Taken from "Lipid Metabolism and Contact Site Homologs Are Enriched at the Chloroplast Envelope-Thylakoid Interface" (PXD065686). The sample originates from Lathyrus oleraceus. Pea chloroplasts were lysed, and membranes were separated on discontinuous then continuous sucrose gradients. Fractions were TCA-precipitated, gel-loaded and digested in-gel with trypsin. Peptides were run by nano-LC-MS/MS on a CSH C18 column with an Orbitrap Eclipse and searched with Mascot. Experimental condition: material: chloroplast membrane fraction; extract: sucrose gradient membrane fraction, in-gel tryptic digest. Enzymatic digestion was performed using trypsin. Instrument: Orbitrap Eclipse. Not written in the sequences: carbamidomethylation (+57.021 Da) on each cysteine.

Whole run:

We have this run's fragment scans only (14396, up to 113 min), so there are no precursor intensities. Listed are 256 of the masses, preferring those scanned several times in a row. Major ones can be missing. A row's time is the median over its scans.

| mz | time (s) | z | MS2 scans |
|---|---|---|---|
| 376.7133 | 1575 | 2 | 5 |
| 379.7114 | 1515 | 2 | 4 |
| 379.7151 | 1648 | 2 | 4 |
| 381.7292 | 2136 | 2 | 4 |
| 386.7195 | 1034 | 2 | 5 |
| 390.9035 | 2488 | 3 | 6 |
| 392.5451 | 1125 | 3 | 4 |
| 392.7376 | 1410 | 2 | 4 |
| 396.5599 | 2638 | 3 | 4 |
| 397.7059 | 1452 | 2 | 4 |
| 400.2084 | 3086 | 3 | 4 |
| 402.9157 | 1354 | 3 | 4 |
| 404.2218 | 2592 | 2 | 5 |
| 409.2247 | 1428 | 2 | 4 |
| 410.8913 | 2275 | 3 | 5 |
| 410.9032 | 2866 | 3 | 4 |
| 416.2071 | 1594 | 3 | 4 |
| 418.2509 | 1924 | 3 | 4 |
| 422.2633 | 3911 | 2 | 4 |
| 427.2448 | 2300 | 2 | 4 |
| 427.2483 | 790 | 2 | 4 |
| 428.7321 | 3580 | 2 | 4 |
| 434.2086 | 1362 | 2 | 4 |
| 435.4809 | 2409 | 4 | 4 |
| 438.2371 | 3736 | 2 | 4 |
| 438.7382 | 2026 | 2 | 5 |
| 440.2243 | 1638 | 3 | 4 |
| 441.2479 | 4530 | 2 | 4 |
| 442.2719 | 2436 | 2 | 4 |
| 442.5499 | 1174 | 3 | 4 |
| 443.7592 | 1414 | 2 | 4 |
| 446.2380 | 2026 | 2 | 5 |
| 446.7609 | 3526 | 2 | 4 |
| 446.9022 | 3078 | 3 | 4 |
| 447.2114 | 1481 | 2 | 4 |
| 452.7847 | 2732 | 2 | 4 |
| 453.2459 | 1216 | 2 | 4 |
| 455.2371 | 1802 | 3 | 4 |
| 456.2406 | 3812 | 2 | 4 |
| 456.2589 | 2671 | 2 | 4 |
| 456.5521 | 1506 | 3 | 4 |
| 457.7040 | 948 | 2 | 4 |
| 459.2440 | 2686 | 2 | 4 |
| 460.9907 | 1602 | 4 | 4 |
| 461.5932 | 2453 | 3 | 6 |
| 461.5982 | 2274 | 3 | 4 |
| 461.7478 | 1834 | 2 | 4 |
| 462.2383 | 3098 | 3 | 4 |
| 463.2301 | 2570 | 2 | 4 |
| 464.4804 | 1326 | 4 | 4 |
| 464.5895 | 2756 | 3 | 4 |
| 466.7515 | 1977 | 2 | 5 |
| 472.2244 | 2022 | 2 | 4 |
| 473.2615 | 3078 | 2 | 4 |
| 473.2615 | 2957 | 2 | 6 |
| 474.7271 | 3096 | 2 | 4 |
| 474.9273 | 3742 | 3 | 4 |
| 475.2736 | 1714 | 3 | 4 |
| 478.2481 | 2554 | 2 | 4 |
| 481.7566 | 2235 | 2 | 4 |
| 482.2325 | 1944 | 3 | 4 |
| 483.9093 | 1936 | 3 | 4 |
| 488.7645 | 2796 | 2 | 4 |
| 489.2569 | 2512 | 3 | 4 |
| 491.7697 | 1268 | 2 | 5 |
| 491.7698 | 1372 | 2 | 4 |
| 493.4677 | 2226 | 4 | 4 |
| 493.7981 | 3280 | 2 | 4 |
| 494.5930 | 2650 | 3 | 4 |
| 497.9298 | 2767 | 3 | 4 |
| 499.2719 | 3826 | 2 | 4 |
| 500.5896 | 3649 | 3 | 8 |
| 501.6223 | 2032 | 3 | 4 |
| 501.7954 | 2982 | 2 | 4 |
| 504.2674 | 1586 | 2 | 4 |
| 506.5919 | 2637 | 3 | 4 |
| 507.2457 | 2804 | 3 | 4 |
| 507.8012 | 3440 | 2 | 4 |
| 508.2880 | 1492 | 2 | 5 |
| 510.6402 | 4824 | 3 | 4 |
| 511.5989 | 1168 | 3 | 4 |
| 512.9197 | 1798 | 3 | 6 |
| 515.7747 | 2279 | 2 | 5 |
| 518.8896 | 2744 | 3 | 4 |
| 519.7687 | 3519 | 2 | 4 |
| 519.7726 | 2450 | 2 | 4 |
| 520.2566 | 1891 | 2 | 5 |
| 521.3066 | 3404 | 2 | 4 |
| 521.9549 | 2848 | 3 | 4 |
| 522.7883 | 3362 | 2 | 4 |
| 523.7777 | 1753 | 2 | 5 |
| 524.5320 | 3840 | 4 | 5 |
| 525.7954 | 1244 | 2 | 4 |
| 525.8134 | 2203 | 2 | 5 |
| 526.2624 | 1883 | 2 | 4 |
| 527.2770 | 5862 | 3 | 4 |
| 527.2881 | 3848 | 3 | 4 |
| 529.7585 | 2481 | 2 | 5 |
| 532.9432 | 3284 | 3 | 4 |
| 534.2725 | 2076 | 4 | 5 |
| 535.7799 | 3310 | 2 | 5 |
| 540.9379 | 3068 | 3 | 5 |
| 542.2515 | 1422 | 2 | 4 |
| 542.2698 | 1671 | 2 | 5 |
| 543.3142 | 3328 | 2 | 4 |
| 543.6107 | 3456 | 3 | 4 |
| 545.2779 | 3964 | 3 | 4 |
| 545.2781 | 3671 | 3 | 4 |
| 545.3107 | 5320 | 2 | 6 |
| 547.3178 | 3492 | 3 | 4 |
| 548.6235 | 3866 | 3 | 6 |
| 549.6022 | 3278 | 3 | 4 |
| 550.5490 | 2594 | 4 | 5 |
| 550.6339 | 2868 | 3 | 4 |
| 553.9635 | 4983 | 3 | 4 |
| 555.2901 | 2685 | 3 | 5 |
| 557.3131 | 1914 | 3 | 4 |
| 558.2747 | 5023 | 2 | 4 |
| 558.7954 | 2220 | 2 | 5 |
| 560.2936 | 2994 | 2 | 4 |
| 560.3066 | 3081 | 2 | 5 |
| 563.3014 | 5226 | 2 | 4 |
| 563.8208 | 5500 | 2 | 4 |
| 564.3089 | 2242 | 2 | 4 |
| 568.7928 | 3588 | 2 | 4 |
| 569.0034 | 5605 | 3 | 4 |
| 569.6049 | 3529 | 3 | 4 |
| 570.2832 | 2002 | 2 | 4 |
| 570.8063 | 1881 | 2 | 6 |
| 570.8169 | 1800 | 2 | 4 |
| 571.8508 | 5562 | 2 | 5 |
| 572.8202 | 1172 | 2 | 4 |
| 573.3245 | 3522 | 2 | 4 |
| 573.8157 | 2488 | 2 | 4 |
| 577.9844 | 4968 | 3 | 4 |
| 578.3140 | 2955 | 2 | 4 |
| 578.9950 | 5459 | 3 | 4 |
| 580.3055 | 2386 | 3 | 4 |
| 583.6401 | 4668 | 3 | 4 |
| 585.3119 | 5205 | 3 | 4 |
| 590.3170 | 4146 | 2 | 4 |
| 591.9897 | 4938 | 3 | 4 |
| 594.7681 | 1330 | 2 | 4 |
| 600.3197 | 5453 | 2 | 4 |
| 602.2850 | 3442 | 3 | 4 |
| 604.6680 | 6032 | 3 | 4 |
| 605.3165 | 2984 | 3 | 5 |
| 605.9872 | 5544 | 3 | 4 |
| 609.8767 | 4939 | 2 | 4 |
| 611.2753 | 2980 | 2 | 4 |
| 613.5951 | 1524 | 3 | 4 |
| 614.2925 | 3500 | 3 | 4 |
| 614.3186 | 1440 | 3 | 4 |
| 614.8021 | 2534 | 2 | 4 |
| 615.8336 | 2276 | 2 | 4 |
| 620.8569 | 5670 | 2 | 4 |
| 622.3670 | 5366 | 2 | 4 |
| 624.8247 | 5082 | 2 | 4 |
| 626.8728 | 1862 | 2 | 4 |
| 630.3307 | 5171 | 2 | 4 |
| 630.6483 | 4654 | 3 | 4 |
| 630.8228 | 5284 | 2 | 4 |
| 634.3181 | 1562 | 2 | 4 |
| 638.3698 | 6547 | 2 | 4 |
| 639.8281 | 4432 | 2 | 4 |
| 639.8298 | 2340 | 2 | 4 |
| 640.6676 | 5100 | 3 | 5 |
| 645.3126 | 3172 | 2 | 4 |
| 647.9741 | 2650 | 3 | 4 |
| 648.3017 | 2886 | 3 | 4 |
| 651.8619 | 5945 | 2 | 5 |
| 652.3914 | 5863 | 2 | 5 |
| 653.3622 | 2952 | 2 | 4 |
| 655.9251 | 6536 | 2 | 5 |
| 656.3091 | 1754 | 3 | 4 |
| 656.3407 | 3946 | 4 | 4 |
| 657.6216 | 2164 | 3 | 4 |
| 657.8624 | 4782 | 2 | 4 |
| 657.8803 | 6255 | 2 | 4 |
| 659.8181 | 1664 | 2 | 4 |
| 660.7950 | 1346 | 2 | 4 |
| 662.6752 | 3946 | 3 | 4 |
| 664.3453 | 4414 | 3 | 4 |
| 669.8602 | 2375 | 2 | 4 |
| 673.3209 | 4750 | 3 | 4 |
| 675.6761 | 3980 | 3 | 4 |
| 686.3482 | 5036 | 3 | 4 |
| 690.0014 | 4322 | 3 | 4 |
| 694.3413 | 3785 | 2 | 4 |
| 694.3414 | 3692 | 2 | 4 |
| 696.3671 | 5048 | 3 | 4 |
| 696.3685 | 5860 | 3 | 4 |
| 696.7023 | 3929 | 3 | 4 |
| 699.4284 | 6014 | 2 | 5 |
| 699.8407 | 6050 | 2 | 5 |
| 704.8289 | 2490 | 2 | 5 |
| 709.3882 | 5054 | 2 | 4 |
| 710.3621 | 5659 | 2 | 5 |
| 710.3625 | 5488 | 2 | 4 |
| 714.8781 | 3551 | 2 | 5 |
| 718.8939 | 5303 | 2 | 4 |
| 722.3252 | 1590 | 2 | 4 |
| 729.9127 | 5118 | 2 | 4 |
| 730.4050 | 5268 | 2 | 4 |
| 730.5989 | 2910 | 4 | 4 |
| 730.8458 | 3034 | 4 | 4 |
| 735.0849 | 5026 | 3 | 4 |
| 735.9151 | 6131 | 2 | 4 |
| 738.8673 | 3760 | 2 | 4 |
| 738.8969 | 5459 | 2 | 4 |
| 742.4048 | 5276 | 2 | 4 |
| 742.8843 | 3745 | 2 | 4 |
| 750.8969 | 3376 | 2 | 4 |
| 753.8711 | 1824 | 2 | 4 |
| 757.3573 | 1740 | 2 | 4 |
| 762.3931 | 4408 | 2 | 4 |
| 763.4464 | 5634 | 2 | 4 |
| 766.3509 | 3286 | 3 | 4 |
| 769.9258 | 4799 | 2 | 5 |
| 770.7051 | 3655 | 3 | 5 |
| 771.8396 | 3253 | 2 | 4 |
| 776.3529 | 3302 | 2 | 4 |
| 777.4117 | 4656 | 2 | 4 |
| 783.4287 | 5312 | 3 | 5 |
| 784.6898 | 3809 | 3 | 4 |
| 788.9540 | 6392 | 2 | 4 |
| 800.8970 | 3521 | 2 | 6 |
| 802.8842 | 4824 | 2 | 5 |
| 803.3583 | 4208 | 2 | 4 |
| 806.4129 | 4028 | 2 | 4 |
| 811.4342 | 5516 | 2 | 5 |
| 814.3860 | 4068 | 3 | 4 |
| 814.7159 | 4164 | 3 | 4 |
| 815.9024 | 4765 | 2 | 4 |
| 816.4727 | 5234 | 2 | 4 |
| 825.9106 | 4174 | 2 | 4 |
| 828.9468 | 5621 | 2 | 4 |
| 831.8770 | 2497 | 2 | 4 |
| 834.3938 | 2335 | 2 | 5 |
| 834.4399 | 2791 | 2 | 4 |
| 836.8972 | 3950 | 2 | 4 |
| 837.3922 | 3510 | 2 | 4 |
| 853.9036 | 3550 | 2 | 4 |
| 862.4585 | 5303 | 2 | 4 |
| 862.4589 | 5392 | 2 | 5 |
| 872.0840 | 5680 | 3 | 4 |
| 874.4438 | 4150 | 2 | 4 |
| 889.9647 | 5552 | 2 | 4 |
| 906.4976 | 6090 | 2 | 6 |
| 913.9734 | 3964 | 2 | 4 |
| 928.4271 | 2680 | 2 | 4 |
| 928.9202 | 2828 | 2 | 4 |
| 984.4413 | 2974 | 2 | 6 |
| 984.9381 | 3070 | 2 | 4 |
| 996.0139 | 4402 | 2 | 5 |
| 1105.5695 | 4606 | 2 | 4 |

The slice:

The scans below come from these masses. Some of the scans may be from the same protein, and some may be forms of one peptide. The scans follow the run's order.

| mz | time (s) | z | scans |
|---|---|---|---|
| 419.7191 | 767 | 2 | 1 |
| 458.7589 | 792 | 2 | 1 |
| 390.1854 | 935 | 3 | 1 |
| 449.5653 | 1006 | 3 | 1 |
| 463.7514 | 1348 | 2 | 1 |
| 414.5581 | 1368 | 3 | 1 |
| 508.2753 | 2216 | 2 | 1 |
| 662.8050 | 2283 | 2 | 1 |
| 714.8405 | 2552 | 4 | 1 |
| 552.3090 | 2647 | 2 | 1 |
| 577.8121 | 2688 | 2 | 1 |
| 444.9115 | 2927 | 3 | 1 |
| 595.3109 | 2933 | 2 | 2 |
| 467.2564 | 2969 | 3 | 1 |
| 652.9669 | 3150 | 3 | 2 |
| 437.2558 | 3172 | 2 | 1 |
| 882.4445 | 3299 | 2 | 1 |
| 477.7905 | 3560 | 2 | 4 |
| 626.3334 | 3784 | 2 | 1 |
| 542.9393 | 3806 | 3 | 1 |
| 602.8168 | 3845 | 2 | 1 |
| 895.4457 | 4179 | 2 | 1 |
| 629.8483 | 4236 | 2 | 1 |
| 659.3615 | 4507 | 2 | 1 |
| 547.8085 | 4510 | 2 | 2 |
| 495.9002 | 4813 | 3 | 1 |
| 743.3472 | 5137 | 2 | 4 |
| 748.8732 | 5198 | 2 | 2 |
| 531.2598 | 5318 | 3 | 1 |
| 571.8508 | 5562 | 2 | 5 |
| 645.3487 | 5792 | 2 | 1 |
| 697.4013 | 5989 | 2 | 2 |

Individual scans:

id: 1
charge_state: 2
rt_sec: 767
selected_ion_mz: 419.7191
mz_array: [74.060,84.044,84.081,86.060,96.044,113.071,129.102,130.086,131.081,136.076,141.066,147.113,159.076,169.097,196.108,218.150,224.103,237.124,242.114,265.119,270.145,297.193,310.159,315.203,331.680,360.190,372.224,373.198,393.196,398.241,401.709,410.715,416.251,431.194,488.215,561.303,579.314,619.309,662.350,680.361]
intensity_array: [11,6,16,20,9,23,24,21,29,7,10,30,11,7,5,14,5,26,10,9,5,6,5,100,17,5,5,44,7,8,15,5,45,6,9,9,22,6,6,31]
What each peak is: 147.113 = y1 +K, 218.150 = y2 +A, 315.203 = y3 +P, 416.251 = y4 +T, 579.314 = y5 +Y, 680.361 = y6 +T, 159.076 = b2 +GT, 129.102 = y1-H2O, 130.086 = y1-NH3, 297.193 = y3-H2O, 398.241 = y4-H2O, 561.303 = y5-H2O, 662.350 = y6-H2O, 331.680 = y6-H2O(2+), 141.066 = b2-H2O, 242.114 = b3-H2O, 131.081 = a2, 410.715 = precursor-H2O(2+), 169.097 = int(PA), 237.124 = int(TY-CO), 265.119 = int(TY), 270.145 = int(TPA), 74.060 = immonium T, 84.081 = immonium K-NH3, 136.076 = immonium Y
Candidate: GTTYTPAK - 99%
Source protein: GST N-terminal domain-containing protein (KIW84_062223, A0A9D4W6H8)

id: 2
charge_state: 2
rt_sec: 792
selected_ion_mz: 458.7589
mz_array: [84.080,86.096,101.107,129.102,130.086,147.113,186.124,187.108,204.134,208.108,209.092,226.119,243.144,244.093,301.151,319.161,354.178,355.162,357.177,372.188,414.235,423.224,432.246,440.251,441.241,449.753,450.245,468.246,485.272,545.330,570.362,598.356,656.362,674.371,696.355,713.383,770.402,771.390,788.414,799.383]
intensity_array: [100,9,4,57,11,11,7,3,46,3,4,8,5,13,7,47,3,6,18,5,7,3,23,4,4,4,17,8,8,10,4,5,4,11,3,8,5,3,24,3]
What each peak is: 147.113 = y1 +K, 204.134 = y2 +G, 432.246 = y4 +EV, 545.330 = y5 +I, 372.188 = b3 +EKN, 485.272 = b4 +I, 713.383 = b6 +EV, 770.402 = b7 +G, 129.102 = y1-H2O, 130.086 = y1-NH3, 186.124 = y2-H2O, 187.108 = y2-NH3, 414.235 = y4-H2O, 354.178 = b3-H2O, 355.162 = b3-NH3, 468.246 = b4-NH3, 696.355 = b6-NH3, 449.753 = precursor-H2O(2+), 450.245 = precursor-NH3(2+), 357.177 = int(NIE), 84.080 = immonium K-NH3, 86.096 = immonium L/I, 101.107 = immonium K
Candidate: EKNIEVGK - 55%; or KNELGEVK - 5%

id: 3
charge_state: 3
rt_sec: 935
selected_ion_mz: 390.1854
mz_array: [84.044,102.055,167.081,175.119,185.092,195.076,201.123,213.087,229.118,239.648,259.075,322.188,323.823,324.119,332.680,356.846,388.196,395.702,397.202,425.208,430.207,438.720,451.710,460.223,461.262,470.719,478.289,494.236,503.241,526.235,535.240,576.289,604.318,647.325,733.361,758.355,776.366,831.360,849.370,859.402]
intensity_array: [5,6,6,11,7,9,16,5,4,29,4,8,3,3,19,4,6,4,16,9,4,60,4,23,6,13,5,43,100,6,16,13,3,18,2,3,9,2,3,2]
What each peak is: 175.119 = y1 +R, 322.188 = y2 +F, 478.289 = y3 +R, 239.648 = y3(2+), 332.680 = y5(2+) +AD, 397.202 = y6(2+) +E, 470.719 = y7(2+) +M(ox), 535.240 = y8(2+) +E, 229.118 = b2 +VE, 461.262 = y3-NH3, 576.289 = y4-NH3, 647.325 = y5-NH3, 776.366 = y6-NH3, 388.196 = y6-H2O(2+), 438.720 = y7-CH4SO(2+), 503.241 = y8-CH4SO(2+), 526.235 = y8-H2O(2+), 201.123 = a2, 84.044 = immonium E-H2O, 102.055 = immonium E
Candidate: VEM(ox)EADRFR - 99%
Source protein: ATP synthase subunit b, chloroplastic (atpF, P08214)

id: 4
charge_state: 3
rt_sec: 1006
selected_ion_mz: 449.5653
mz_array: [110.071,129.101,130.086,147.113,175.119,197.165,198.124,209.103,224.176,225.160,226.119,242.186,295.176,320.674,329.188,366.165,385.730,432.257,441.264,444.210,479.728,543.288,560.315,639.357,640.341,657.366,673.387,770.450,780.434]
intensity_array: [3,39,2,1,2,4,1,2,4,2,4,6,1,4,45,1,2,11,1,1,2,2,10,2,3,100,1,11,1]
What each peak is: 147.113 = y1 +K, 673.387 = y6, 209.103 = b2 +AH, 366.165 = b7(2+), 479.728 = b9(2+) +LN, 129.101 = y1-H2O, 130.086 = y1-NH3, 110.071 = immonium H
Candidate: AHDVNHGLNLEK - 90%
Source protein: K(+) efflux antiporter 2 (KIW84_045189, A0A9D4XHX9)
Another precursor seems to contribute: KLPQGLSR (2+), giving 175.119 = y1, 242.186 = b2, 432.257 = y4, 560.315 = y5, 657.366 = y6, 770.450 = y7

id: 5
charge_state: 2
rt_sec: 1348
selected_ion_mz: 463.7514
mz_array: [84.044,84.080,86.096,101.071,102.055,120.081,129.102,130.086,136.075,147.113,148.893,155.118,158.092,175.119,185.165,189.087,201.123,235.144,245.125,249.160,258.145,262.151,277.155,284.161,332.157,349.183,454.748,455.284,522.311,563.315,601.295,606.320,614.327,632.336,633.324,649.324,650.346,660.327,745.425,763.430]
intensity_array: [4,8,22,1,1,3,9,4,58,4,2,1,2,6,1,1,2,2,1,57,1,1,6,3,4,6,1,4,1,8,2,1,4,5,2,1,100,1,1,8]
What each peak is: 175.119 = y1 +R, 262.151 = y2 +S, 349.183 = y3 +S, 563.315 = y5 +TL, 650.346 = y6 +S, 763.430 = y7 +I, 277.155 = b2 +YI, 158.092 = y1-NH3, 245.125 = y2-NH3, 332.157 = y3-NH3, 632.336 = y6-H2O, 633.324 = y6-NH3, 745.425 = y7-H2O, 249.160 = a2, 454.748 = precursor-H2O(2+), 189.087 = int(ST), 201.123 = int(IS), 86.096 = immonium L/I, 136.075 = immonium Y
Candidate: YISTLSSR - 99%
Source protein: DYW domain-containing protein (KIW84_022036, A0A9D4Y9F2)

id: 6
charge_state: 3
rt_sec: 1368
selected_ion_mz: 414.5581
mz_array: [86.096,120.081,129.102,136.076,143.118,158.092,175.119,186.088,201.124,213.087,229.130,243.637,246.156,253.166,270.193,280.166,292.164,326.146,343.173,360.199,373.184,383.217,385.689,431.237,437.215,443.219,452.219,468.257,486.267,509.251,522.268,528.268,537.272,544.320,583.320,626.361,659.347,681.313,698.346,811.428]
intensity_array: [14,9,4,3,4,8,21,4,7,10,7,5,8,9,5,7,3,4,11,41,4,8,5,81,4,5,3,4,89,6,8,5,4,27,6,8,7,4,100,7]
What each peak is: 175.119 = y1 +R, 246.156 = y2 +A, 360.199 = y3 +N, 431.237 = y4 +A, 544.320 = y5 +L, 659.347 = y6 +D, 270.193 = b2 +IR, 486.267 = b4 +TD, 243.637 = b4(2+), 583.320 = b5 +P, 292.164 = b5(2+), 698.346 = b6 +D, 811.428 = b7 +L, 158.092 = y1-NH3, 229.130 = y2-NH3, 343.173 = y3-NH3, 253.166 = b2-NH3, 468.257 = b4-H2O, 186.088 = int(AN), 213.087 = int(DP), 373.184 = int(RTD), 86.096 = immonium L/I
Candidate: IRTDPDLANAR - 99%
Source protein: Uroporphyrin-III C-methyltransferase (KIW84_071672, A0A9D4VL64)

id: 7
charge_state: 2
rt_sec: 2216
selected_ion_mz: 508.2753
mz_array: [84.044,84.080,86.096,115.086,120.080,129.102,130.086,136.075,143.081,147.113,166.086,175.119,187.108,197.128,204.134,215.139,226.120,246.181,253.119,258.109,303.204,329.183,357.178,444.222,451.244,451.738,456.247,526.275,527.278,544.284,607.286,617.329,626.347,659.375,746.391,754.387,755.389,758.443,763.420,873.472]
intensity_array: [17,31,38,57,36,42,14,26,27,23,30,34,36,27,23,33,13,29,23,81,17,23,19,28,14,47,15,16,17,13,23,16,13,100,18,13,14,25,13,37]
What each peak is: 147.113 = y1 +K, 204.134 = y2 +G, 303.204 = y3 +V, 659.375 = y7, 758.443 = y8 +V, 873.472 = y9 +D, 143.081 = b2 +AA, 258.109 = b3 +D, 357.178 = b4 +V, 129.102 = y1-H2O, 130.086 = y1-NH3, 187.108 = y2-NH3, 115.086 = a2, 329.183 = a4, 84.080 = immonium K-NH3, 86.096 = immonium L/I
Candidate: AADVGADLVGK - 99%
Source protein: H(+)-exporting diphosphatase (KIW84_041225, A0A9D4X9E0)

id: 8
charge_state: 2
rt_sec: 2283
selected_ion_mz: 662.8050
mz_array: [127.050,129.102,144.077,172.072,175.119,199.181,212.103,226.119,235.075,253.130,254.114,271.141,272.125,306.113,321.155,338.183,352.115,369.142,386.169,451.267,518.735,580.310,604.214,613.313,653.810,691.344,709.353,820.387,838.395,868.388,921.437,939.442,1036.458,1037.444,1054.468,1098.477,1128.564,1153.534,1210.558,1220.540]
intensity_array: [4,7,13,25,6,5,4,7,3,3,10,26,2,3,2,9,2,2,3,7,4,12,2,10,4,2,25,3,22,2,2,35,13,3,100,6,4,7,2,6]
What each peak is: 175.119 = y1 +R, 338.183 = y2 +Y, 451.267 = y3 +I, 580.310 = y4 +E, 709.353 = y5 +E, 838.395 = y6 +E, 939.442 = y7 +T, 1054.468 = y8 +D, 1153.534 = y9 +V, 1210.558 = y10 +G, 172.072 = b2 +NG, 271.141 = b3 +V, 386.169 = b4 +D, 321.155 = y2-NH3, 691.344 = y5-H2O, 820.387 = y6-H2O, 921.437 = y7-H2O, 1036.458 = y8-H2O, 1037.444 = y8-NH3, 518.735 = y8-H2O(2+), 253.130 = b3-H2O, 254.114 = b3-NH3, 369.142 = b4-NH3, 144.077 = a2, 272.125 = int(GVD)
Candidate: NGVDTEEEIYR - 99%
Source protein: Cytochrome c-553 (KIW84_064718, A0A9D5A9H3)

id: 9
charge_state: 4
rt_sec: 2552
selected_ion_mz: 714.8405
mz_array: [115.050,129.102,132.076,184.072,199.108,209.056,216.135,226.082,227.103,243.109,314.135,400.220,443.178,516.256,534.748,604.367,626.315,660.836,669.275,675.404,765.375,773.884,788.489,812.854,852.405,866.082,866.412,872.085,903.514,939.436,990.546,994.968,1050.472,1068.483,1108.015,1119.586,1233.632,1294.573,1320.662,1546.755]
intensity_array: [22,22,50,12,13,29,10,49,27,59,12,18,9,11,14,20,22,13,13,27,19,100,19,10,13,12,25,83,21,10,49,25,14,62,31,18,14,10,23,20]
What each peak is: 604.367 = y5, 675.404 = y6 +A, 788.489 = y7 +L, 903.514 = y8 +D, 990.546 = y9 +S, 1119.586 = y10 +E, 1233.632 = y11 +N, 1320.662 = y12 +S, 660.836 = y12(2+), 1546.755 = y14 +PE, 773.884 = y14(2+), 516.256 = y14(3+), 994.968 = y18(2+), 1108.015 = y20(2+) +PE, 872.085 = y24(3+), 243.109 = b2 +NQ, 129.102 = y1-H2O, 765.375 = y14-NH3(2+), 226.082 = b2-NH3, 199.108 = int(PE-CO), 216.135 = int(SK), 227.103 = int(PE), 314.135 = int(PES), 400.220 = int(PSSK), 443.178 = int(EPES), 626.315 = int(PSSKPE), 669.275 = int(PEPESE)
Candidate: NQPSSKPEPESEPESNESDLASELKK - 90%
Source protein: Uncharacterized protein (KIW84_023629, A0A9D4YDF9)

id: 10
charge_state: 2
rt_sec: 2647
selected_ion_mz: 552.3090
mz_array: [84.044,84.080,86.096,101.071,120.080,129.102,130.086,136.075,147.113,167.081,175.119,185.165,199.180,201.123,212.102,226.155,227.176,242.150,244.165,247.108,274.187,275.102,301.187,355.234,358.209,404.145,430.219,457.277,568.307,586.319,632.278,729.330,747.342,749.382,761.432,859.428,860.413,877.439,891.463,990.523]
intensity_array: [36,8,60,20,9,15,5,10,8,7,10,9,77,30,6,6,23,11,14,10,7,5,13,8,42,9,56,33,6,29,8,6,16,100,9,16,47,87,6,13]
What each peak is: 147.113 = y1 +K, 244.165 = y2 +P, 301.187 = y3 +G, 358.209 = y4 +G, 457.277 = y5 +V, 586.319 = y6 +E, 749.382 = y7 +Y, 877.439 = y8 +Q, 990.523 = y9 +L, 227.176 = b2 +LL, 355.234 = b3 +Q, 129.102 = y1-H2O, 130.086 = y1-NH3, 226.155 = y2-H2O, 568.307 = y6-H2O, 859.428 = y8-H2O, 860.413 = y8-NH3, 430.219 = y8-H2O(2+), 199.180 = a2, 212.102 = int(GGP), 242.150 = int(LQ), 84.044 = immonium E-H2O, 84.080 = immonium K-NH3, 86.096 = immonium L/I, 101.071 = immonium Q, 136.075 = immonium Y
Candidate: LLQYEVGGPK - 99%
Source protein: Lycopene epsilon cyclase (KIW84_013864, A0A9D5GYP2)

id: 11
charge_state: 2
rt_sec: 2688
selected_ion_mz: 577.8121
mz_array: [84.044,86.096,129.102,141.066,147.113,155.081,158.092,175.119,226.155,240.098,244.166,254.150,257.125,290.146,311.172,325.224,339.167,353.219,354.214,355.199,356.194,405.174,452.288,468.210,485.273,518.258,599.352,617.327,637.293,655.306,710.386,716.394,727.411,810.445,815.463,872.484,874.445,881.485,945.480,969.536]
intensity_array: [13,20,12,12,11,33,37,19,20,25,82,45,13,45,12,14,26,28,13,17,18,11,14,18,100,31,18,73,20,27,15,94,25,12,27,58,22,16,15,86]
What each peak is: 175.119 = y1 +R, 290.146 = y2 +D, 405.174 = y3 +D, 518.258 = y4 +I, 617.327 = y5 +V, 716.394 = y6 +V, 815.463 = y7 +V, 872.484 = y8 +G, 969.536 = y9 +P, 485.273 = y9(2+), 158.092 = a2, 155.081 = int(PG), 254.150 = int(PGV), 353.219 = int(PGVV), 452.288 = int(PGVVV), 86.096 = immonium L/I
Candidate: NAPGVVVIDDR - 99%
Source protein: aspartate-semialdehyde dehydrogenase (KIW84_070154, A0A9D4VFF3)
Another precursor seems to contribute: QQVESTLAM(ox)QNLQPK (3+), giving 147.113 = y1, 244.166 = y2, 257.125 = b2, 356.194 = b3, 599.352 = y5, 727.411 = y6, 874.445 = y7, 945.480 = y8

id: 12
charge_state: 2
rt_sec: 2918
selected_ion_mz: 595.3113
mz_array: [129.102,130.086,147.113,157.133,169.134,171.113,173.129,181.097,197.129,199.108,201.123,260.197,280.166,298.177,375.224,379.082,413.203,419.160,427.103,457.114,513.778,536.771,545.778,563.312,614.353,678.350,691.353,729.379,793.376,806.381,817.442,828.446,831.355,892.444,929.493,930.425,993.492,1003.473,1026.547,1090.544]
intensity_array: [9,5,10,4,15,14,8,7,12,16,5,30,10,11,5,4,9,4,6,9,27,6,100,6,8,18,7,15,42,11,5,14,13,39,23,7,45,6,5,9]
What each peak is: 147.113 = y1 +K, 260.197 = y2 +L, 375.224 = y3 +D, 678.350 = y6 +GM(ox)V, 793.376 = y7 +D, 892.444 = y8 +V, 993.492 = y9 +T, 1090.544 = y10 +P, 545.778 = y10(2+), 197.129 = b2 +VP, 298.177 = b3 +T, 930.425 = b9, 129.102 = y1-H2O, 130.086 = y1-NH3, 614.353 = y6-CH4SO, 729.379 = y7-CH4SO, 828.446 = y8-CH4SO, 929.493 = y9-CH4SO, 1026.547 = y10-CH4SO, 513.778 = y10-CH4SO(2+), 536.771 = y10-H2O(2+), 280.166 = b3-H2O, 169.134 = a2, 563.312 = precursor-CH4SO(2+), 171.113 = int(PT-CO), 173.129 = int(TV-CO), 181.097 = int(PT-H2O), 199.108 = int(PT), 201.123 = int(TV), 413.203 = int(PTVD), 419.160 = int(VDGM(ox))
Candidate: VPTVDGM(ox)VDLK - 99%
Source protein: Chaperone protein dnaJ A6 (KIW84_052724, A0A9D4WQT0)

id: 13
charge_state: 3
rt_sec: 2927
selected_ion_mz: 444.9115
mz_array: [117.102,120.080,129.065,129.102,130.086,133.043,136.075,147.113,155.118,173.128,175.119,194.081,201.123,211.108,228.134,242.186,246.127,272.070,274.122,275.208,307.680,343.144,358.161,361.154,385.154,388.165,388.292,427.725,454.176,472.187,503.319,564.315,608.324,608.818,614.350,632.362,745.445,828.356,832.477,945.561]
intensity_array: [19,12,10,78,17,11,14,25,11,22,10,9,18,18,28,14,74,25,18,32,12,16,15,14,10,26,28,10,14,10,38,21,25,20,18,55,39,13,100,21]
What each peak is: 147.113 = y1 +K, 275.208 = y2 +K, 388.292 = y3 +L, 503.319 = y4 +D, 632.362 = y5 +E, 745.445 = y6 +L, 832.477 = y7 +S, 945.561 = y8 +L, 228.134 = b2 +VQ, 388.165 = b3 +C, 129.102 = y1-H2O, 130.086 = y1-NH3, 614.350 = y5-H2O, 307.680 = y5-H2O(2+), 608.324 = y10-H2O(2+), 608.818 = y10-NH3(2+), 211.108 = b2-NH3, 173.128 = int(LS-CO), 201.123 = int(LS), 242.186 = int(LK), 246.127 = int(CL-CO), 274.122 = int(CL), 343.144 = int(CLS-H2O), 358.161 = int(LED), 361.154 = int(CLS), 133.043 = immonium C(cam)
Candidate: VQCLSLEDLKK - 99%
Source protein: Lipocalin/cytosolic fatty-acid binding domain-containing protein (KIW84_020379, A0A9D4YAG4)

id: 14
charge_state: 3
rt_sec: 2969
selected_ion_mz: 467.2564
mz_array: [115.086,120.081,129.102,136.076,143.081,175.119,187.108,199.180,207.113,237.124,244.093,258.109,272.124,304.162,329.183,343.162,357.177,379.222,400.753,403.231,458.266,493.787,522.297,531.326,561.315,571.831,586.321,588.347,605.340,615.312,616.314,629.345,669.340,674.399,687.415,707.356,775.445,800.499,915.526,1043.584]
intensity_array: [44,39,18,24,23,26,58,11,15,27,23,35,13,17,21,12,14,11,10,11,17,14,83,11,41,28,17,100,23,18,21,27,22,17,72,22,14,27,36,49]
Compared with scan 7, the neutral mass is about 384.21 Da heavier. Shared peaks include that scan's b2, b3 and b4. Moved by the same mass: scan 7's y1 to 531.326 (y4 here), y2 to 588.347 (y5 here), y3 to 687.415 (y6 here), y7 to 1043.584 (y10 here).
What each peak is: 175.119 = y1 +R, 304.162 = y2 +E, 403.231 = y3 +V, 531.326 = y4 +K, 588.347 = y5 +G, 687.415 = y6 +V, 800.499 = y7 +L, 400.753 = y7(2+), 915.526 = y8 +D, 458.266 = y8(2+), 493.787 = y9(2+) +A, 1043.584 = y10 +G, 522.297 = y10(2+), 571.831 = y11(2+) +V, 629.345 = y12(2+) +D, 143.081 = b2 +AA, 258.109 = b3 +D, 357.177 = b4 +V, 115.086 = a2, 329.183 = a4, 244.093 = int(GAD), 272.124 = int(DVG), 343.162 = int(ADVG)
Candidate: AADVGADLVGKVER - 99%
Source protein: H(+)-exporting diphosphatase (KIW84_041225, A0A9D4X9E0)

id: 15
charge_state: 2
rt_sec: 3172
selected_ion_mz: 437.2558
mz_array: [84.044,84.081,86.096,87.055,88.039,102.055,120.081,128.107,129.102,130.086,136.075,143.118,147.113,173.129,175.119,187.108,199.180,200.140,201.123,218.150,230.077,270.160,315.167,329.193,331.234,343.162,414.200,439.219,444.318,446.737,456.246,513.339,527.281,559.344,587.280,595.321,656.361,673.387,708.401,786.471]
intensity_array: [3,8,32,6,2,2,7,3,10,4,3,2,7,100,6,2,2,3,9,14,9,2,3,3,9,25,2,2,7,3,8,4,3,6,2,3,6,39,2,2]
What each peak is: 147.113 = y1 +K, 218.150 = y2 +A, 331.234 = y3 +L, 444.318 = y4 +L, 559.344 = y5 +D, 673.387 = y6 +N, 786.471 = y7 +L, 201.123 = b2 +SL, 315.167 = b3 +N, 656.361 = b6 +DLL, 129.102 = y1-H2O, 130.086 = y1-NH3, 200.140 = y2-H2O, 173.129 = a2, 230.077 = int(ND), 343.162 = int(LND), 456.246 = int(LNDL), 84.081 = immonium K-NH3, 86.096 = immonium L/I, 87.055 = immonium N, 88.039 = immonium D
Candidate: SLNDLLAK - 99%
Source protein: DYW domain-containing protein (KIW84_022036, A0A9D4Y9F2)

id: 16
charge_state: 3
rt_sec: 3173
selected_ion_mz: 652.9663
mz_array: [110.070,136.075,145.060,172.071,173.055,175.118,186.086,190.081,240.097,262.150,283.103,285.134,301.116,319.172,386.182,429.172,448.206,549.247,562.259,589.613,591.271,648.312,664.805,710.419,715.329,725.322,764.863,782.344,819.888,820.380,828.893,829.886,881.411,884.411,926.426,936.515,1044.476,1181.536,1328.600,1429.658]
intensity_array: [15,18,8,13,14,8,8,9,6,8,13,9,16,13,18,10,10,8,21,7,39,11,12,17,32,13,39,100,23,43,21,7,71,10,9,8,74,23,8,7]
What each peak is: 175.118 = y1 +R, 319.172 = y3 +SG, 562.259 = y5 +NE, 725.322 = y6 +Y, 782.344 = y7 +G, 881.411 = y8 +V, 1044.476 = y9 +Y, 1181.536 = y10 +H, 591.271 = y10(2+), 1328.600 = y11 +F, 664.805 = y11(2+), 1429.658 = y12 +T, 715.329 = y12(2+), 764.863 = y13(2+) +V, 828.893 = y14(2+) +Q, 173.055 = b2 +DG, 301.116 = b3 +Q, 429.172 = b4 +Q, 819.888 = y14-H2O(2+), 820.380 = y14-NH3(2+), 884.411 = y15-NH3(2+), 283.103 = b3-H2O, 145.060 = a2, 186.086 = int(GQ), 285.134 = int(FH), 386.182 = int(TFH), 549.247 = int(TFHY), 110.070 = immonium H, 136.075 = immonium Y
Candidate: DGQQVTFHYVGYNESGR - 99%
Source protein: peptidylprolyl isomerase (KIW84_046351, A0A9D4XLM0)

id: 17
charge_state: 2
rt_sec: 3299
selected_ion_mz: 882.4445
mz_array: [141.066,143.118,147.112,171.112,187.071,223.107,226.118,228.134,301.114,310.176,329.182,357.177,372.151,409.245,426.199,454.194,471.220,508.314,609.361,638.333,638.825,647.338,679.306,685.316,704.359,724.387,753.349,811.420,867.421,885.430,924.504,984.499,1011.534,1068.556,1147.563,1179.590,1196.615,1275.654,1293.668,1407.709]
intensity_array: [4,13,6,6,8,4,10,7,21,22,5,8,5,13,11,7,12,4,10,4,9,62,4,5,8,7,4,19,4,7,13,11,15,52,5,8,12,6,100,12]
What each peak is: 147.112 = y1 +K, 310.176 = y2 +Y, 409.245 = y3 +V, 508.314 = y4 +V, 609.361 = y5 +T, 724.387 = y6 +D, 811.420 = y7 +S, 924.504 = y8 +L, 1011.534 = y9 +S, 1068.556 = y10 +G, 1196.615 = y11 +Q, 1293.668 = y12 +P, 647.338 = y12(2+), 1407.709 = y13 +N, 704.359 = y13(2+), 171.112 = b2 +AV, 228.134 = b3 +G, 357.177 = b4 +E, 471.220 = b5 +N, 753.349 = b8 +PQG, 1179.590 = y11-NH3, 1275.654 = y12-H2O, 638.333 = y12-H2O(2+), 638.825 = y12-NH3(2+), 454.194 = b5-NH3, 679.306 = b7-NH3, 143.118 = a2, 329.182 = a4, 187.071 = int(GE), 226.118 = int(PQ), 301.114 = int(GEN)
Candidate: AVGENPQGSLSDTVVYK - 99%
Source protein: Uncharacterized protein (KIW84_065278, A0A9D5A9F7)

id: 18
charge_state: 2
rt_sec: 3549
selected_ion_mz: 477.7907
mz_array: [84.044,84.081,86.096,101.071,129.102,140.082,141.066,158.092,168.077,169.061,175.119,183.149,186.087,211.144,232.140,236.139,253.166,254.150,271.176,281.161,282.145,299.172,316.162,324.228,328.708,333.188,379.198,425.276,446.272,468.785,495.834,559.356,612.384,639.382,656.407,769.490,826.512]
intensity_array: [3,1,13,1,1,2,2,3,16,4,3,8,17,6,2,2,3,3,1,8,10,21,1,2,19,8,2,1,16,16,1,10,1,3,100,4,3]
What each peak is: 175.119 = y1 +R, 232.140 = y2 +G, 333.188 = y3 +T, 446.272 = y4 +I, 559.356 = y5 +L, 656.407 = y6 +P, 328.708 = y6(2+), 769.490 = y7 +I, 826.512 = y8 +G, 186.087 = b2 +QG, 299.172 = b3 +I, 316.162 = y3-NH3, 639.382 = y6-NH3, 168.077 = b2-H2O, 169.061 = b2-NH3, 281.161 = b3-H2O, 282.145 = b3-NH3, 379.198 = b4-NH3, 101.071 = a1, 158.092 = a2, 271.176 = a3, 468.785 = precursor-H2O(2+), 183.149 = int(IP-CO), 211.144 = int(IP), 324.228 = int(IPL), 425.276 = int(PLIT), 84.044 = immonium Q-NH3, 86.096 = immonium L/I
Candidate: QGIPLITGR - 99%
Source protein: Cytochrome b559 subunit alpha (psbE, P13554)

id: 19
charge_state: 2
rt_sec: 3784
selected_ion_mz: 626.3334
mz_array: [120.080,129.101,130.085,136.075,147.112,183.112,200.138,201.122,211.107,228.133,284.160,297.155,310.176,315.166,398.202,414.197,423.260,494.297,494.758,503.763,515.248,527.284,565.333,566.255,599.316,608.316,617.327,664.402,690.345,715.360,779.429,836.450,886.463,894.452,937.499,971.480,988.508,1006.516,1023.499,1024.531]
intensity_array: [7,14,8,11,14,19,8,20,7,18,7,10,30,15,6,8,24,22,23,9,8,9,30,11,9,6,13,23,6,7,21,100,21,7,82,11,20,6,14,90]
What each peak is: 147.112 = y1 +K, 310.176 = y2 +Y, 423.260 = y3 +L, 494.297 = y4 +A, 565.333 = y5 +A, 664.402 = y6 +V, 779.429 = y7 +D, 836.450 = y8 +G, 937.499 = y9 +T, 1024.531 = y10 +S, 228.133 = b3 +GGL, 315.166 = b4 +S, 129.101 = y1-H2O, 130.085 = y1-NH3, 1006.516 = y10-H2O, 503.763 = y10-H2O(2+), 297.155 = b4-H2O, 398.202 = b5-H2O, 200.138 = a3, 617.327 = precursor-H2O(2+), 183.112 = int(LS-H2O), 201.122 = int(LS), 136.075 = immonium Y
Candidate: GGLSTGDVAALYK - 99%
Source protein: Voltage-dependent anion-selective channel protein 2 (KIW84_025012, A0A9D4YH14)

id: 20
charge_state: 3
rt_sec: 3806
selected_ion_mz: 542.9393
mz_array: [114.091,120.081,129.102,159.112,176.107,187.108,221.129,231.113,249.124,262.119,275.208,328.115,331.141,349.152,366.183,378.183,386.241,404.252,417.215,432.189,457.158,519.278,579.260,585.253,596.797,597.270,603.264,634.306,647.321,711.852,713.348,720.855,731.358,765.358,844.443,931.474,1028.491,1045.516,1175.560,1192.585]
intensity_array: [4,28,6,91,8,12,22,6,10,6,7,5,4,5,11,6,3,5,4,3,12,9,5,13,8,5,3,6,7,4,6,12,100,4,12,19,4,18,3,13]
What each peak is: 275.208 = y2 +KK, 404.252 = y3 +E, 519.278 = y4 +D, 634.306 = y5 +D, 731.358 = y6 +P, 366.183 = y6(2+), 844.443 = y7 +L, 931.474 = y8 +S, 1045.516 = y9 +N, 1192.585 = y10 +F, 596.797 = y10(2+), 647.321 = y11(2+) +T, 720.855 = y12(2+) +F, 187.108 = b2 +SV, 129.102 = y1-H2O, 386.241 = y3-H2O, 713.348 = y6-H2O, 1028.491 = y9-NH3, 1175.560 = y10-NH3, 711.852 = y12-H2O(2+), 417.215 = b4-H2O, 765.358 = b7-H2O, 159.112 = a2, 221.129 = int(FT-CO), 231.113 = int(FT-H2O), 249.124 = int(FT), 262.119 = int(FN), 328.115 = int(PDD), 331.141 = int(FNS-H2O), 349.152 = int(FNS), 457.158 = int(PDDE), 585.253 = int(PDDEK), 120.081 = immonium F
Candidate: SVFTFNSLPDDEKK - 99%
Source protein: Uncharacterized protein (KIW84_065278, A0A9D5A9F7)

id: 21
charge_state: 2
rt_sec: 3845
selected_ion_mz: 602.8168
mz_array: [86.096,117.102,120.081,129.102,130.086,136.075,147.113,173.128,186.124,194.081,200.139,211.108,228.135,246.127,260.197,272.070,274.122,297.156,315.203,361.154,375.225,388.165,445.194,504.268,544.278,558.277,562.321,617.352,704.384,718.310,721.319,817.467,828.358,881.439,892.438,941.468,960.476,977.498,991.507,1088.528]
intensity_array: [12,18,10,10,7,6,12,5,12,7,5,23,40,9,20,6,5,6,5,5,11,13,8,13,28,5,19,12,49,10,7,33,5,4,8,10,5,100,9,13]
Compared with scan 13, the neutral mass is about 128.09 Da lighter. Shared peaks include that scan's b2, b3 and y1. Shifted by that mass: scan 13's y3 to 260.197 (y2 here), y4 to 375.225 (y3 here), y5 to 504.268 (y4 here), y6 to 617.352 (y5 here), y7 to 704.384 (y6 here).
What each peak is: 147.113 = y1 +K, 260.197 = y2 +L, 375.225 = y3 +D, 504.268 = y4 +E, 617.352 = y5 +L, 704.384 = y6 +S, 817.467 = y7 +L, 977.498 = y8 +C, 228.135 = b2 +VQ, 388.165 = b3 +C, 129.102 = y1-H2O, 130.086 = y1-NH3, 960.476 = y8-NH3, 1088.528 = y9-NH3, 544.278 = y9-H2O(2+), 211.108 = b2-NH3, 200.139 = a2, 246.127 = int(CL-CO), 274.122 = int(CL), 361.154 = int(CLS), 445.194 = int(SLED), 86.096 = immonium L/I
Candidate: VQCLSLEDLK - 99%
Source protein: Lipocalin/cytosolic fatty-acid binding domain-containing protein (KIW84_020379, A0A9D4YAG4)

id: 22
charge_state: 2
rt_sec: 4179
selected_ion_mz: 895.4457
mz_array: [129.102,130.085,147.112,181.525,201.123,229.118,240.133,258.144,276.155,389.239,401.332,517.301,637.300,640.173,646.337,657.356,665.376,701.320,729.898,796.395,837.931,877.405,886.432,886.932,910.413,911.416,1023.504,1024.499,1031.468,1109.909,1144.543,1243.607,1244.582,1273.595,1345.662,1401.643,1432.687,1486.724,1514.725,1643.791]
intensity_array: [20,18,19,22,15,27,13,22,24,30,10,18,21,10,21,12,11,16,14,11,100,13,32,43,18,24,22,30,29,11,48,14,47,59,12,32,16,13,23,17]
What each peak is: 147.112 = y1 +K, 276.155 = y2 +E, 389.239 = y3 +L, 517.301 = y4 +Q, 646.337 = y5 +E, 665.376 = y11(2+), 729.898 = y12(2+) +E, 837.931 = y14(2+) +SE, 1031.468 = b9, 1144.543 = b10 +I, 1273.595 = b11 +E, 637.300 = b11(2+), 1401.643 = b12 +Q, 701.320 = b12(2+), 1514.725 = b13 +L, 1643.791 = b14 +E, 129.102 = y1-H2O, 130.085 = y1-NH3, 258.144 = y2-H2O, 886.432 = precursor-H2O(2+), 886.932 = precursor-NH3(2+)
Candidate: N(deam)SEELRETAIEQLEK - 99%
Source protein: ATP synthase subunit b, chloroplastic (atpF, P08214)

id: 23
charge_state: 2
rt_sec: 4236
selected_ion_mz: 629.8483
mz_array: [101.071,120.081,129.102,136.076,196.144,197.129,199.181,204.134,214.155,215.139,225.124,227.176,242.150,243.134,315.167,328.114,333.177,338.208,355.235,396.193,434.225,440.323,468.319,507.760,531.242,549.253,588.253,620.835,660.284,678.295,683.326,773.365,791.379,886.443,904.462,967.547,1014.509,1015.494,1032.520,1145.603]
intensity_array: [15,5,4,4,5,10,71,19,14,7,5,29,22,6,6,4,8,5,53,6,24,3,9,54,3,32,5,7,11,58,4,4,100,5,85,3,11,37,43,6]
What each peak is: 204.134 = y2 +GK, 333.177 = y3 +E, 434.225 = y4 +T, 549.253 = y5 +D, 678.295 = y6 +E, 791.379 = y7 +L, 396.193 = y7(2+), 904.462 = y8 +I, 1032.520 = y9 +Q, 1145.603 = y10 +L, 227.176 = b2 +LL, 355.235 = b3 +Q, 468.319 = b4 +I, 129.102 = y1-H2O, 315.167 = y3-H2O, 531.242 = y5-H2O, 660.284 = y6-H2O, 773.365 = y7-H2O, 1014.509 = y9-H2O, 1015.494 = y9-NH3, 507.760 = y9-H2O(2+), 338.208 = b3-NH3, 199.181 = a2, 440.323 = a4, 214.155 = int(LQ-CO), 215.139 = int(LE-CO), 225.124 = int(LE-H2O), 242.150 = int(LQ), 243.134 = int(LE), 101.071 = immonium Q
Candidate: LLQILEDTEGK - 99%
Source protein: Cohesin loading factor Ssl3 (KIW84_075504, A0A9D4VWW2)

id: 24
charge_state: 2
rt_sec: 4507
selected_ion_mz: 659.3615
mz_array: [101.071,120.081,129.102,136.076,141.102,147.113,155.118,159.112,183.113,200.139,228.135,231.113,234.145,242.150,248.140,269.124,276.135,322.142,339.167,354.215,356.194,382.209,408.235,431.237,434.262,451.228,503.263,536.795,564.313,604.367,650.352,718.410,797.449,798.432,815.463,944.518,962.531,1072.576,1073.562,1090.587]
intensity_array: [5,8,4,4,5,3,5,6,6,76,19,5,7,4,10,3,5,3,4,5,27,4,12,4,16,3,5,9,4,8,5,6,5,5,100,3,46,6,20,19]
What each peak is: 147.113 = y1 +K, 234.145 = y2 +S, 434.262 = y4 +SL, 604.367 = y6 +GI, 718.410 = y7 +N, 815.463 = y8 +P, 408.235 = y8(2+), 962.531 = y9 +F, 1090.587 = y10 +Q, 228.135 = b2 +NI, 356.194 = b3 +Q, 503.263 = b4 +F, 129.102 = y1-H2O, 797.449 = y8-H2O, 798.432 = y8-NH3, 944.518 = y9-H2O, 1072.576 = y10-H2O, 1073.562 = y10-NH3, 536.795 = y10-H2O(2+), 339.167 = b3-NH3, 200.139 = a2, 650.352 = precursor-H2O(2+), 242.150 = int(IQ), 248.140 = int(QF-CO), 269.124 = int(PNG), 276.135 = int(QF), 382.209 = int(PNGI), 101.071 = immonium Q, 120.081 = immonium F
Candidate: NIQFPNGISLSK - 99%
Source protein: Cohesin loading factor Ssl3 (KIW84_075504, A0A9D4VWW2)

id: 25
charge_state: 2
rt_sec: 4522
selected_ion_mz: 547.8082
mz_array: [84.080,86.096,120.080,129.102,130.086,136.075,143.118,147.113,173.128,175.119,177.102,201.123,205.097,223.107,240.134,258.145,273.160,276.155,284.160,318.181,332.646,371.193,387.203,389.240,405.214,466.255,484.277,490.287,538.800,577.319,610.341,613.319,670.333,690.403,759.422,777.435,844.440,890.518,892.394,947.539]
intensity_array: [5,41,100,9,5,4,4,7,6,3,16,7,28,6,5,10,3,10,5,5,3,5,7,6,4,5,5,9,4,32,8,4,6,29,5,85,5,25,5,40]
What each peak is: 147.113 = y1 +K, 276.155 = y2 +E, 389.240 = y3 +I, 490.287 = y4 +T, 577.319 = y5 +S, 690.403 = y6 +L, 777.435 = y7 +S, 890.518 = y8 +L, 947.539 = y9 +G, 205.097 = b2 +FG, 318.181 = b3 +L, 405.214 = b4 +S, 129.102 = y1-H2O, 130.086 = y1-NH3, 258.145 = y2-H2O, 759.422 = y7-H2O, 387.203 = b4-H2O, 177.102 = a2, 538.800 = precursor-H2O(2+), 173.128 = int(LS-CO), 201.123 = int(LS), 84.080 = immonium K-NH3, 86.096 = immonium L/I, 120.080 = immonium F
Candidate: FGLSLSTIEK - 99%
Source protein: Uncharacterized protein (KIW84_055685, A0A9D4WZ95)

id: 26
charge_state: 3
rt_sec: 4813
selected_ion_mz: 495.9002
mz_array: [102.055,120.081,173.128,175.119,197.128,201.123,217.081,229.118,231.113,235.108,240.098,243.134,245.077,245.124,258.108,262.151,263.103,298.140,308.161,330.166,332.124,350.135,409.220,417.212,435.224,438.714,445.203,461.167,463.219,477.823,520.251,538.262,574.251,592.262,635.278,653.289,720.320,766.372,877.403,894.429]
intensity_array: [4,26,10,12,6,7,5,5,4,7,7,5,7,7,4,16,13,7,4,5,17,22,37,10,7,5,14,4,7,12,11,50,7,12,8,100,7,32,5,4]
What each peak is: 175.119 = y1 +R, 262.151 = y2 +S, 409.220 = y3 +F, 538.262 = y4 +E, 653.289 = y5 +D, 766.372 = y6 +L, 894.429 = y7 +Q, 263.103 = b2 +FD, 350.135 = b3 +S, 463.219 = b4 +L, 592.262 = b5 +E, 720.320 = b6 +Q, 245.124 = y2-NH3, 520.251 = y4-H2O, 635.278 = y5-H2O, 877.403 = y7-NH3, 438.714 = y7-H2O(2+), 332.124 = b3-H2O, 445.203 = b4-H2O, 574.251 = b5-H2O, 235.108 = a2, 435.224 = a4, 173.128 = int(SL-CO), 201.123 = int(SL), 217.081 = int(DE-CO), 229.118 = int(LD), 240.098 = int(EQ-H2O), 243.134 = int(LE), 245.077 = int(DE), 258.108 = int(EQ), 330.166 = int(SLE), 102.055 = immonium E, 120.081 = immonium F
Candidate: FDSLEQLDEFSR - 99%
Source protein: Cytochrome b559 subunit alpha (psbE, P13554)

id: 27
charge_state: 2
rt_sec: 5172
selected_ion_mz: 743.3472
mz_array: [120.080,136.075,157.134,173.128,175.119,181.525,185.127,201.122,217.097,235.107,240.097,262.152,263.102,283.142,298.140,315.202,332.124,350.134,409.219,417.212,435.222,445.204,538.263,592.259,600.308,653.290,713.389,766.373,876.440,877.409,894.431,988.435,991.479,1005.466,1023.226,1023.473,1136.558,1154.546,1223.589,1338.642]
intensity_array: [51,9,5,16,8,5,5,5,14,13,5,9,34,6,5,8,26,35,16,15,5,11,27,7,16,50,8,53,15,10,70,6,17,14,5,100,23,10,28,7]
The same neutral mass as scan 26, at another charge, but 6 min later. Shared peaks include that scan's b5, y1, y2, y3, y4, y5, y6 and y7.
What each peak is: 175.119 = y1 +R, 262.152 = y2 +S, 409.219 = y3 +F, 538.263 = y4 +E, 653.290 = y5 +D, 766.373 = y6 +L, 894.431 = y7 +Q, 1023.473 = y8 +E, 1136.558 = y9 +L, 1223.589 = y10 +S, 263.102 = b2 +FD, 350.134 = b3 +S, 592.259 = b5 +LE, 877.409 = y7-NH3, 1005.466 = y8-H2O, 332.124 = b3-H2O, 445.204 = b4-H2O, 235.107 = a2, 173.128 = int(SL-CO), 201.122 = int(SL), 120.080 = immonium F
Candidate: FDSLEQLDEFSR - 99%
Source protein: Cytochrome b559 subunit alpha (psbE, P13554)

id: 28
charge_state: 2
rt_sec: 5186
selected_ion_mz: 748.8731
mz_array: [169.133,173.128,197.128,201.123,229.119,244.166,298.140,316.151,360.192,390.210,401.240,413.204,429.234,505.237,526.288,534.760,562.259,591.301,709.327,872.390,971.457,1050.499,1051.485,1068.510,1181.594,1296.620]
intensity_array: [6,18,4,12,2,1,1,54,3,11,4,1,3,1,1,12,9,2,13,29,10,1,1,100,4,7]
What each peak is: 390.210 = y4, 505.237 = y5 +D, 562.259 = y6 +G, 709.327 = y7 +F, 872.390 = y8 +Y, 971.457 = y9 +V, 1068.510 = y10 +P, 534.760 = y10(2+), 1181.594 = y11 +L, 591.301 = y11(2+), 1296.620 = y12 +D, 201.123 = b2 +SL, 316.151 = b3 +D, 429.234 = b4 +L, 526.288 = b5 +P, 1050.499 = y10-H2O, 1051.485 = y10-NH3, 298.140 = b3-H2O, 173.128 = a2, 401.240 = a4, 169.133 = int(PV-CO), 197.128 = int(PV), 229.119 = int(LD), 360.192 = int(PVY)
Candidate: SLDLPVYFGDAGSR - 99%
Source protein: K(+) efflux antiporter 2 (KIW84_045189, A0A9D4XHX9)

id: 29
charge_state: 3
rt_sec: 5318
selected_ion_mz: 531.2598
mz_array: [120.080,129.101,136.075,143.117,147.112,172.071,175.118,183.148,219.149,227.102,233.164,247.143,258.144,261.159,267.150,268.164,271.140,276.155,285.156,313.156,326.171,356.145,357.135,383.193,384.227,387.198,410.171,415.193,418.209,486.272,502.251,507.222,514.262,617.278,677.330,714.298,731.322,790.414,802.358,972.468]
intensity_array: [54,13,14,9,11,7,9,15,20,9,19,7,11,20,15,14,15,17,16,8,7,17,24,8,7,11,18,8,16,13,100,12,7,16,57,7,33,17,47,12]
What each peak is: 147.112 = y1 +K, 276.155 = y2 +E, 502.251 = y4 +PE, 617.278 = y5 +D, 731.322 = y6 +N, 802.358 = y7 +A, 972.468 = y9 +GL, 410.171 = b3 +FFD, 507.222 = b4 +P, 677.330 = b6 +LG, 790.414 = b7 +L, 129.101 = y1-H2O, 258.144 = y2-H2O, 714.298 = y6-NH3, 267.150 = a2, 227.102 = int(PE), 268.164 = int(PLG), 326.171 = int(DPL), 356.145 = int(PEE), 383.193 = int(DPLG), 120.080 = immonium F
Candidate: FFDPLGLANDPEEK - 99%
Source protein: Chlorophyll a-b binding protein, chloroplastic (KIW84_053733, A0A9D5AGK9)

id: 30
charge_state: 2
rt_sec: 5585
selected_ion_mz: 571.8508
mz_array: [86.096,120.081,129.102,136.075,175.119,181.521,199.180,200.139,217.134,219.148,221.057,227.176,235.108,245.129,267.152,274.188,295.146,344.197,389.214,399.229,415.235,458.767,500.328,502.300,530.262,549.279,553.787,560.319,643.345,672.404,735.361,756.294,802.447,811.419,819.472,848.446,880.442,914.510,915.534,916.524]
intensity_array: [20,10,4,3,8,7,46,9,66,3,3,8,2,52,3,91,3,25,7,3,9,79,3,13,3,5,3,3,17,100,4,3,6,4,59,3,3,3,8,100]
What each peak is: 175.119 = y1 +R, 274.188 = y2 +V, 389.214 = y3 +D, 502.300 = y4 +L, 672.404 = y6 +VA, 819.472 = y7 +F, 916.524 = y8 +P, 458.767 = y8(2+), 227.176 = b2 +LI, 802.447 = y7-NH3, 199.180 = a2, 217.134 = int(PF-CO), 245.129 = int(PF), 344.197 = int(PFV), 415.235 = int(PFVA), 643.345 = int(PFVALD), 86.096 = immonium L/I, 120.081 = immonium F
Candidate: LIPFVALDVR - 99%
Source protein: K(+) efflux antiporter 2 (KIW84_045189, A0A9D4XHX9)

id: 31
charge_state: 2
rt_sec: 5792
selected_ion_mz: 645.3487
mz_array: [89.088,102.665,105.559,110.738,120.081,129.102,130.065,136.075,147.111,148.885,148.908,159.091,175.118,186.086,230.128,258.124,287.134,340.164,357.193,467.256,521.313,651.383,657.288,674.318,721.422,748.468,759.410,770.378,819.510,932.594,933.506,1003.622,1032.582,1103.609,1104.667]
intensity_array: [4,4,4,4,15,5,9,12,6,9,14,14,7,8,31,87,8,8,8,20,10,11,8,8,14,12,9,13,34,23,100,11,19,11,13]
What each peak is: 147.111 = y1 +K, 521.313 = y4 +NFL, 721.422 = y6 +SL, 933.506 = y8 +PD, 467.256 = y8(2+), 1032.582 = y9 +V, 1103.609 = y10 +A, 258.124 = b2 +WA, 357.193 = b3 +V, 129.102 = y1-H2O, 230.128 = a2, 674.318 = int(PDSLNF), 120.081 = immonium F, 159.091 = immonium W
Candidate: WAVPDSLNFLK - 99%
Source protein: Glutathione S-transferase dhar3 (KIW84_053562, A0A9D4WTA4)

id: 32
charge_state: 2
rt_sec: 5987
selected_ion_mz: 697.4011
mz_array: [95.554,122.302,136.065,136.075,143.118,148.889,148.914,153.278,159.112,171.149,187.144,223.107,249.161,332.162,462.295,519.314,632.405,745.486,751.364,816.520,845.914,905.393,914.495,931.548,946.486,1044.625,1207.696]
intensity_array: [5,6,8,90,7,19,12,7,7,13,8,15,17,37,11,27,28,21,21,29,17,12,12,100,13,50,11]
What each peak is: 462.295 = y4, 519.314 = y5 +G, 632.405 = y6 +L, 745.486 = y7 +I, 816.520 = y8 +A, 931.548 = y9 +D, 1044.625 = y10 +I, 1207.696 = y11 +Y, 332.162 = b3-H2O, 914.495 = b9-H2O, 159.112 = a2, 136.075 = immonium Y
Candidate: VSYIDAILGTTLK - 99%
Source protein: Chaperone protein dnaJ A6 (KIW84_052724, A0A9D4WQT0)

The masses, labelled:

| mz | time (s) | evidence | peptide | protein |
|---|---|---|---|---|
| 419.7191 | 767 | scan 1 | GTTYTPAK | GST N-terminal domain-containing protein (A0A9D4W6H8) |
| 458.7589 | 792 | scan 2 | EKNIEVGK (uncertain) | - |
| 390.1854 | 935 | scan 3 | VEM(ox)EADRFR | atpF |
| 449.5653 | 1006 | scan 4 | AHDVNHGLNLEK | K(+) efflux antiporter 2 (A0A9D4XHX9) |
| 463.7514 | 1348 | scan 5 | YISTLSSR | DYW domain-containing protein (A0A9D4Y9F2) |
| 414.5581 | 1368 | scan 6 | IRTDPDLANAR | Uroporphyrin-III C-methyltransferase (A0A9D4VL64) |
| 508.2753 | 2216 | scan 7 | AADVGADLVGK | H(+)-exporting diphosphatase (A0A9D4X9E0) |
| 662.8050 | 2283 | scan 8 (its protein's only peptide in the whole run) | NGVDTEEEIYR | Cytochrome c-553 (A0A9D5A9H3) (rests on one peptide) |
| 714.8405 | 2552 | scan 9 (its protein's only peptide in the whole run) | NQPSSKPEPESEPESNESDLASELKK | Uncharacterized protein (A0A9D4YDF9) (rests on one peptide) |
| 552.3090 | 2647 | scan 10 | LLQYEVGGPK | Lycopene epsilon cyclase (A0A9D5GYP2) |
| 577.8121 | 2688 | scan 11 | NAPGVVVIDDR | aspartate-semialdehyde dehydrogenase (A0A9D4VFF3) |
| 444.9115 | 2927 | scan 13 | VQCLSLEDLKK | Lipocalin/cytosolic fatty-acid binding domain-containing protein (A0A9D4YAG4) |
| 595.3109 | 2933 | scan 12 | VPTVDGM(ox)VDLK | Chaperone protein dnaJ A6 (A0A9D4WQT0) |
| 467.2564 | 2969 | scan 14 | AADVGADLVGKVER | H(+)-exporting diphosphatase (A0A9D4X9E0) |
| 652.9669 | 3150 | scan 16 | DGQQVTFHYVGYNESGR | peptidylprolyl isomerase (A0A9D4XLM0) |
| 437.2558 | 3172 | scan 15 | SLNDLLAK | DYW domain-containing protein (A0A9D4Y9F2) |
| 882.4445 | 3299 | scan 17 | AVGENPQGSLSDTVVYK | Uncharacterized protein (A0A9D5A9F7) |
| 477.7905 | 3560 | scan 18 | QGIPLITGR | psbE |
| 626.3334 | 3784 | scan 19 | GGLSTGDVAALYK | Voltage-dependent anion-selective channel protein 2 (A0A9D4YH14) |
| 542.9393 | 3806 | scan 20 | SVFTFNSLPDDEKK | Uncharacterized protein (A0A9D5A9F7) |
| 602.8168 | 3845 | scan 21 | VQCLSLEDLK | Lipocalin/cytosolic fatty-acid binding domain-containing protein (A0A9D4YAG4) |
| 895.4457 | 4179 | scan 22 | N(deam)SEELRETAIEQLEK | atpF |
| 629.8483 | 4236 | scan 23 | LLQILEDTEGK | Cohesin loading factor Ssl3 (A0A9D4VWW2) |
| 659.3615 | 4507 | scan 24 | NIQFPNGISLSK | Cohesin loading factor Ssl3 (A0A9D4VWW2) |
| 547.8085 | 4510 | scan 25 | FGLSLSTIEK | Uncharacterized protein (A0A9D4WZ95) |
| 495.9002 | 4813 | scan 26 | FDSLEQLDEFSR | psbE |
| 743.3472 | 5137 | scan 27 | FDSLEQLDEFSR | psbE |
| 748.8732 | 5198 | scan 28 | SLDLPVYFGDAGSR | K(+) efflux antiporter 2 (A0A9D4XHX9) |
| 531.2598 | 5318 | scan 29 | FFDPLGLANDPEEK | Chlorophyll a-b binding protein, chloroplastic (A0A9D5AGK9) |
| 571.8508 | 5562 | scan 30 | LIPFVALDVR | K(+) efflux antiporter 2 (A0A9D4XHX9) |
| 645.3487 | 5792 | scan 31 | WAVPDSLNFLK | Glutathione S-transferase dhar3 (A0A9D4WTA4) |
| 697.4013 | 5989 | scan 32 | VSYIDAILGTTLK | Chaperone protein dnaJ A6 (A0A9D4WQT0) |

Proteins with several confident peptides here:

- Scans 3 and 22: 2 peptides of ATP synthase subunit b, chloroplastic (atpF, P08214). These scans cover residues 55-69 and 77-85 of its 172 residues.
- Scans 4, 28 and 30: 3 peptides of K(+) efflux antiporter 2 (KIW84_045189, A0A9D4XHX9). These scans cover residues 1004-1013, 1022-1035 and 1079-1090 of its 1171 residues.
- Scans 5 and 15: 2 peptides of DYW domain-containing protein (KIW84_022036, A0A9D4Y9F2). These scans cover residues 662-669 and 734-741 of its 768 residues.
- Scans 7 and 14: 2 peptides of H(+)-exporting diphosphatase (KIW84_041225, A0A9D4X9E0). These scans cover residues 251-264 of its 766 residues.
- Scans 12 and 32: 2 peptides of Chaperone protein dnaJ A6 (KIW84_052724, A0A9D4WQT0). These scans cover residues 439-462 of its 528 residues.
- Scans 13 and 21: 2 peptides of Lipocalin/cytosolic fatty-acid binding domain-containing protein (KIW84_020379, A0A9D4YAG4). These scans cover residues 176-186 of its 331 residues.
- Scans 17 and 20: 2 peptides of Uncharacterized protein (KIW84_065278, A0A9D5A9F7). These scans cover residues 50-66 and 264-277 of its 290 residues.
- Scans 18, 26 and 27: 2 peptides of Cytochrome b559 subunit alpha (psbE, P13554). These scans cover residues 61-81 of its 83 residues.
- Scans 23 and 24: 2 peptides of Cohesin loading factor Ssl3 (KIW84_075504, A0A9D4VWW2). These scans cover residues 237-248 and 354-364 of its 398 residues.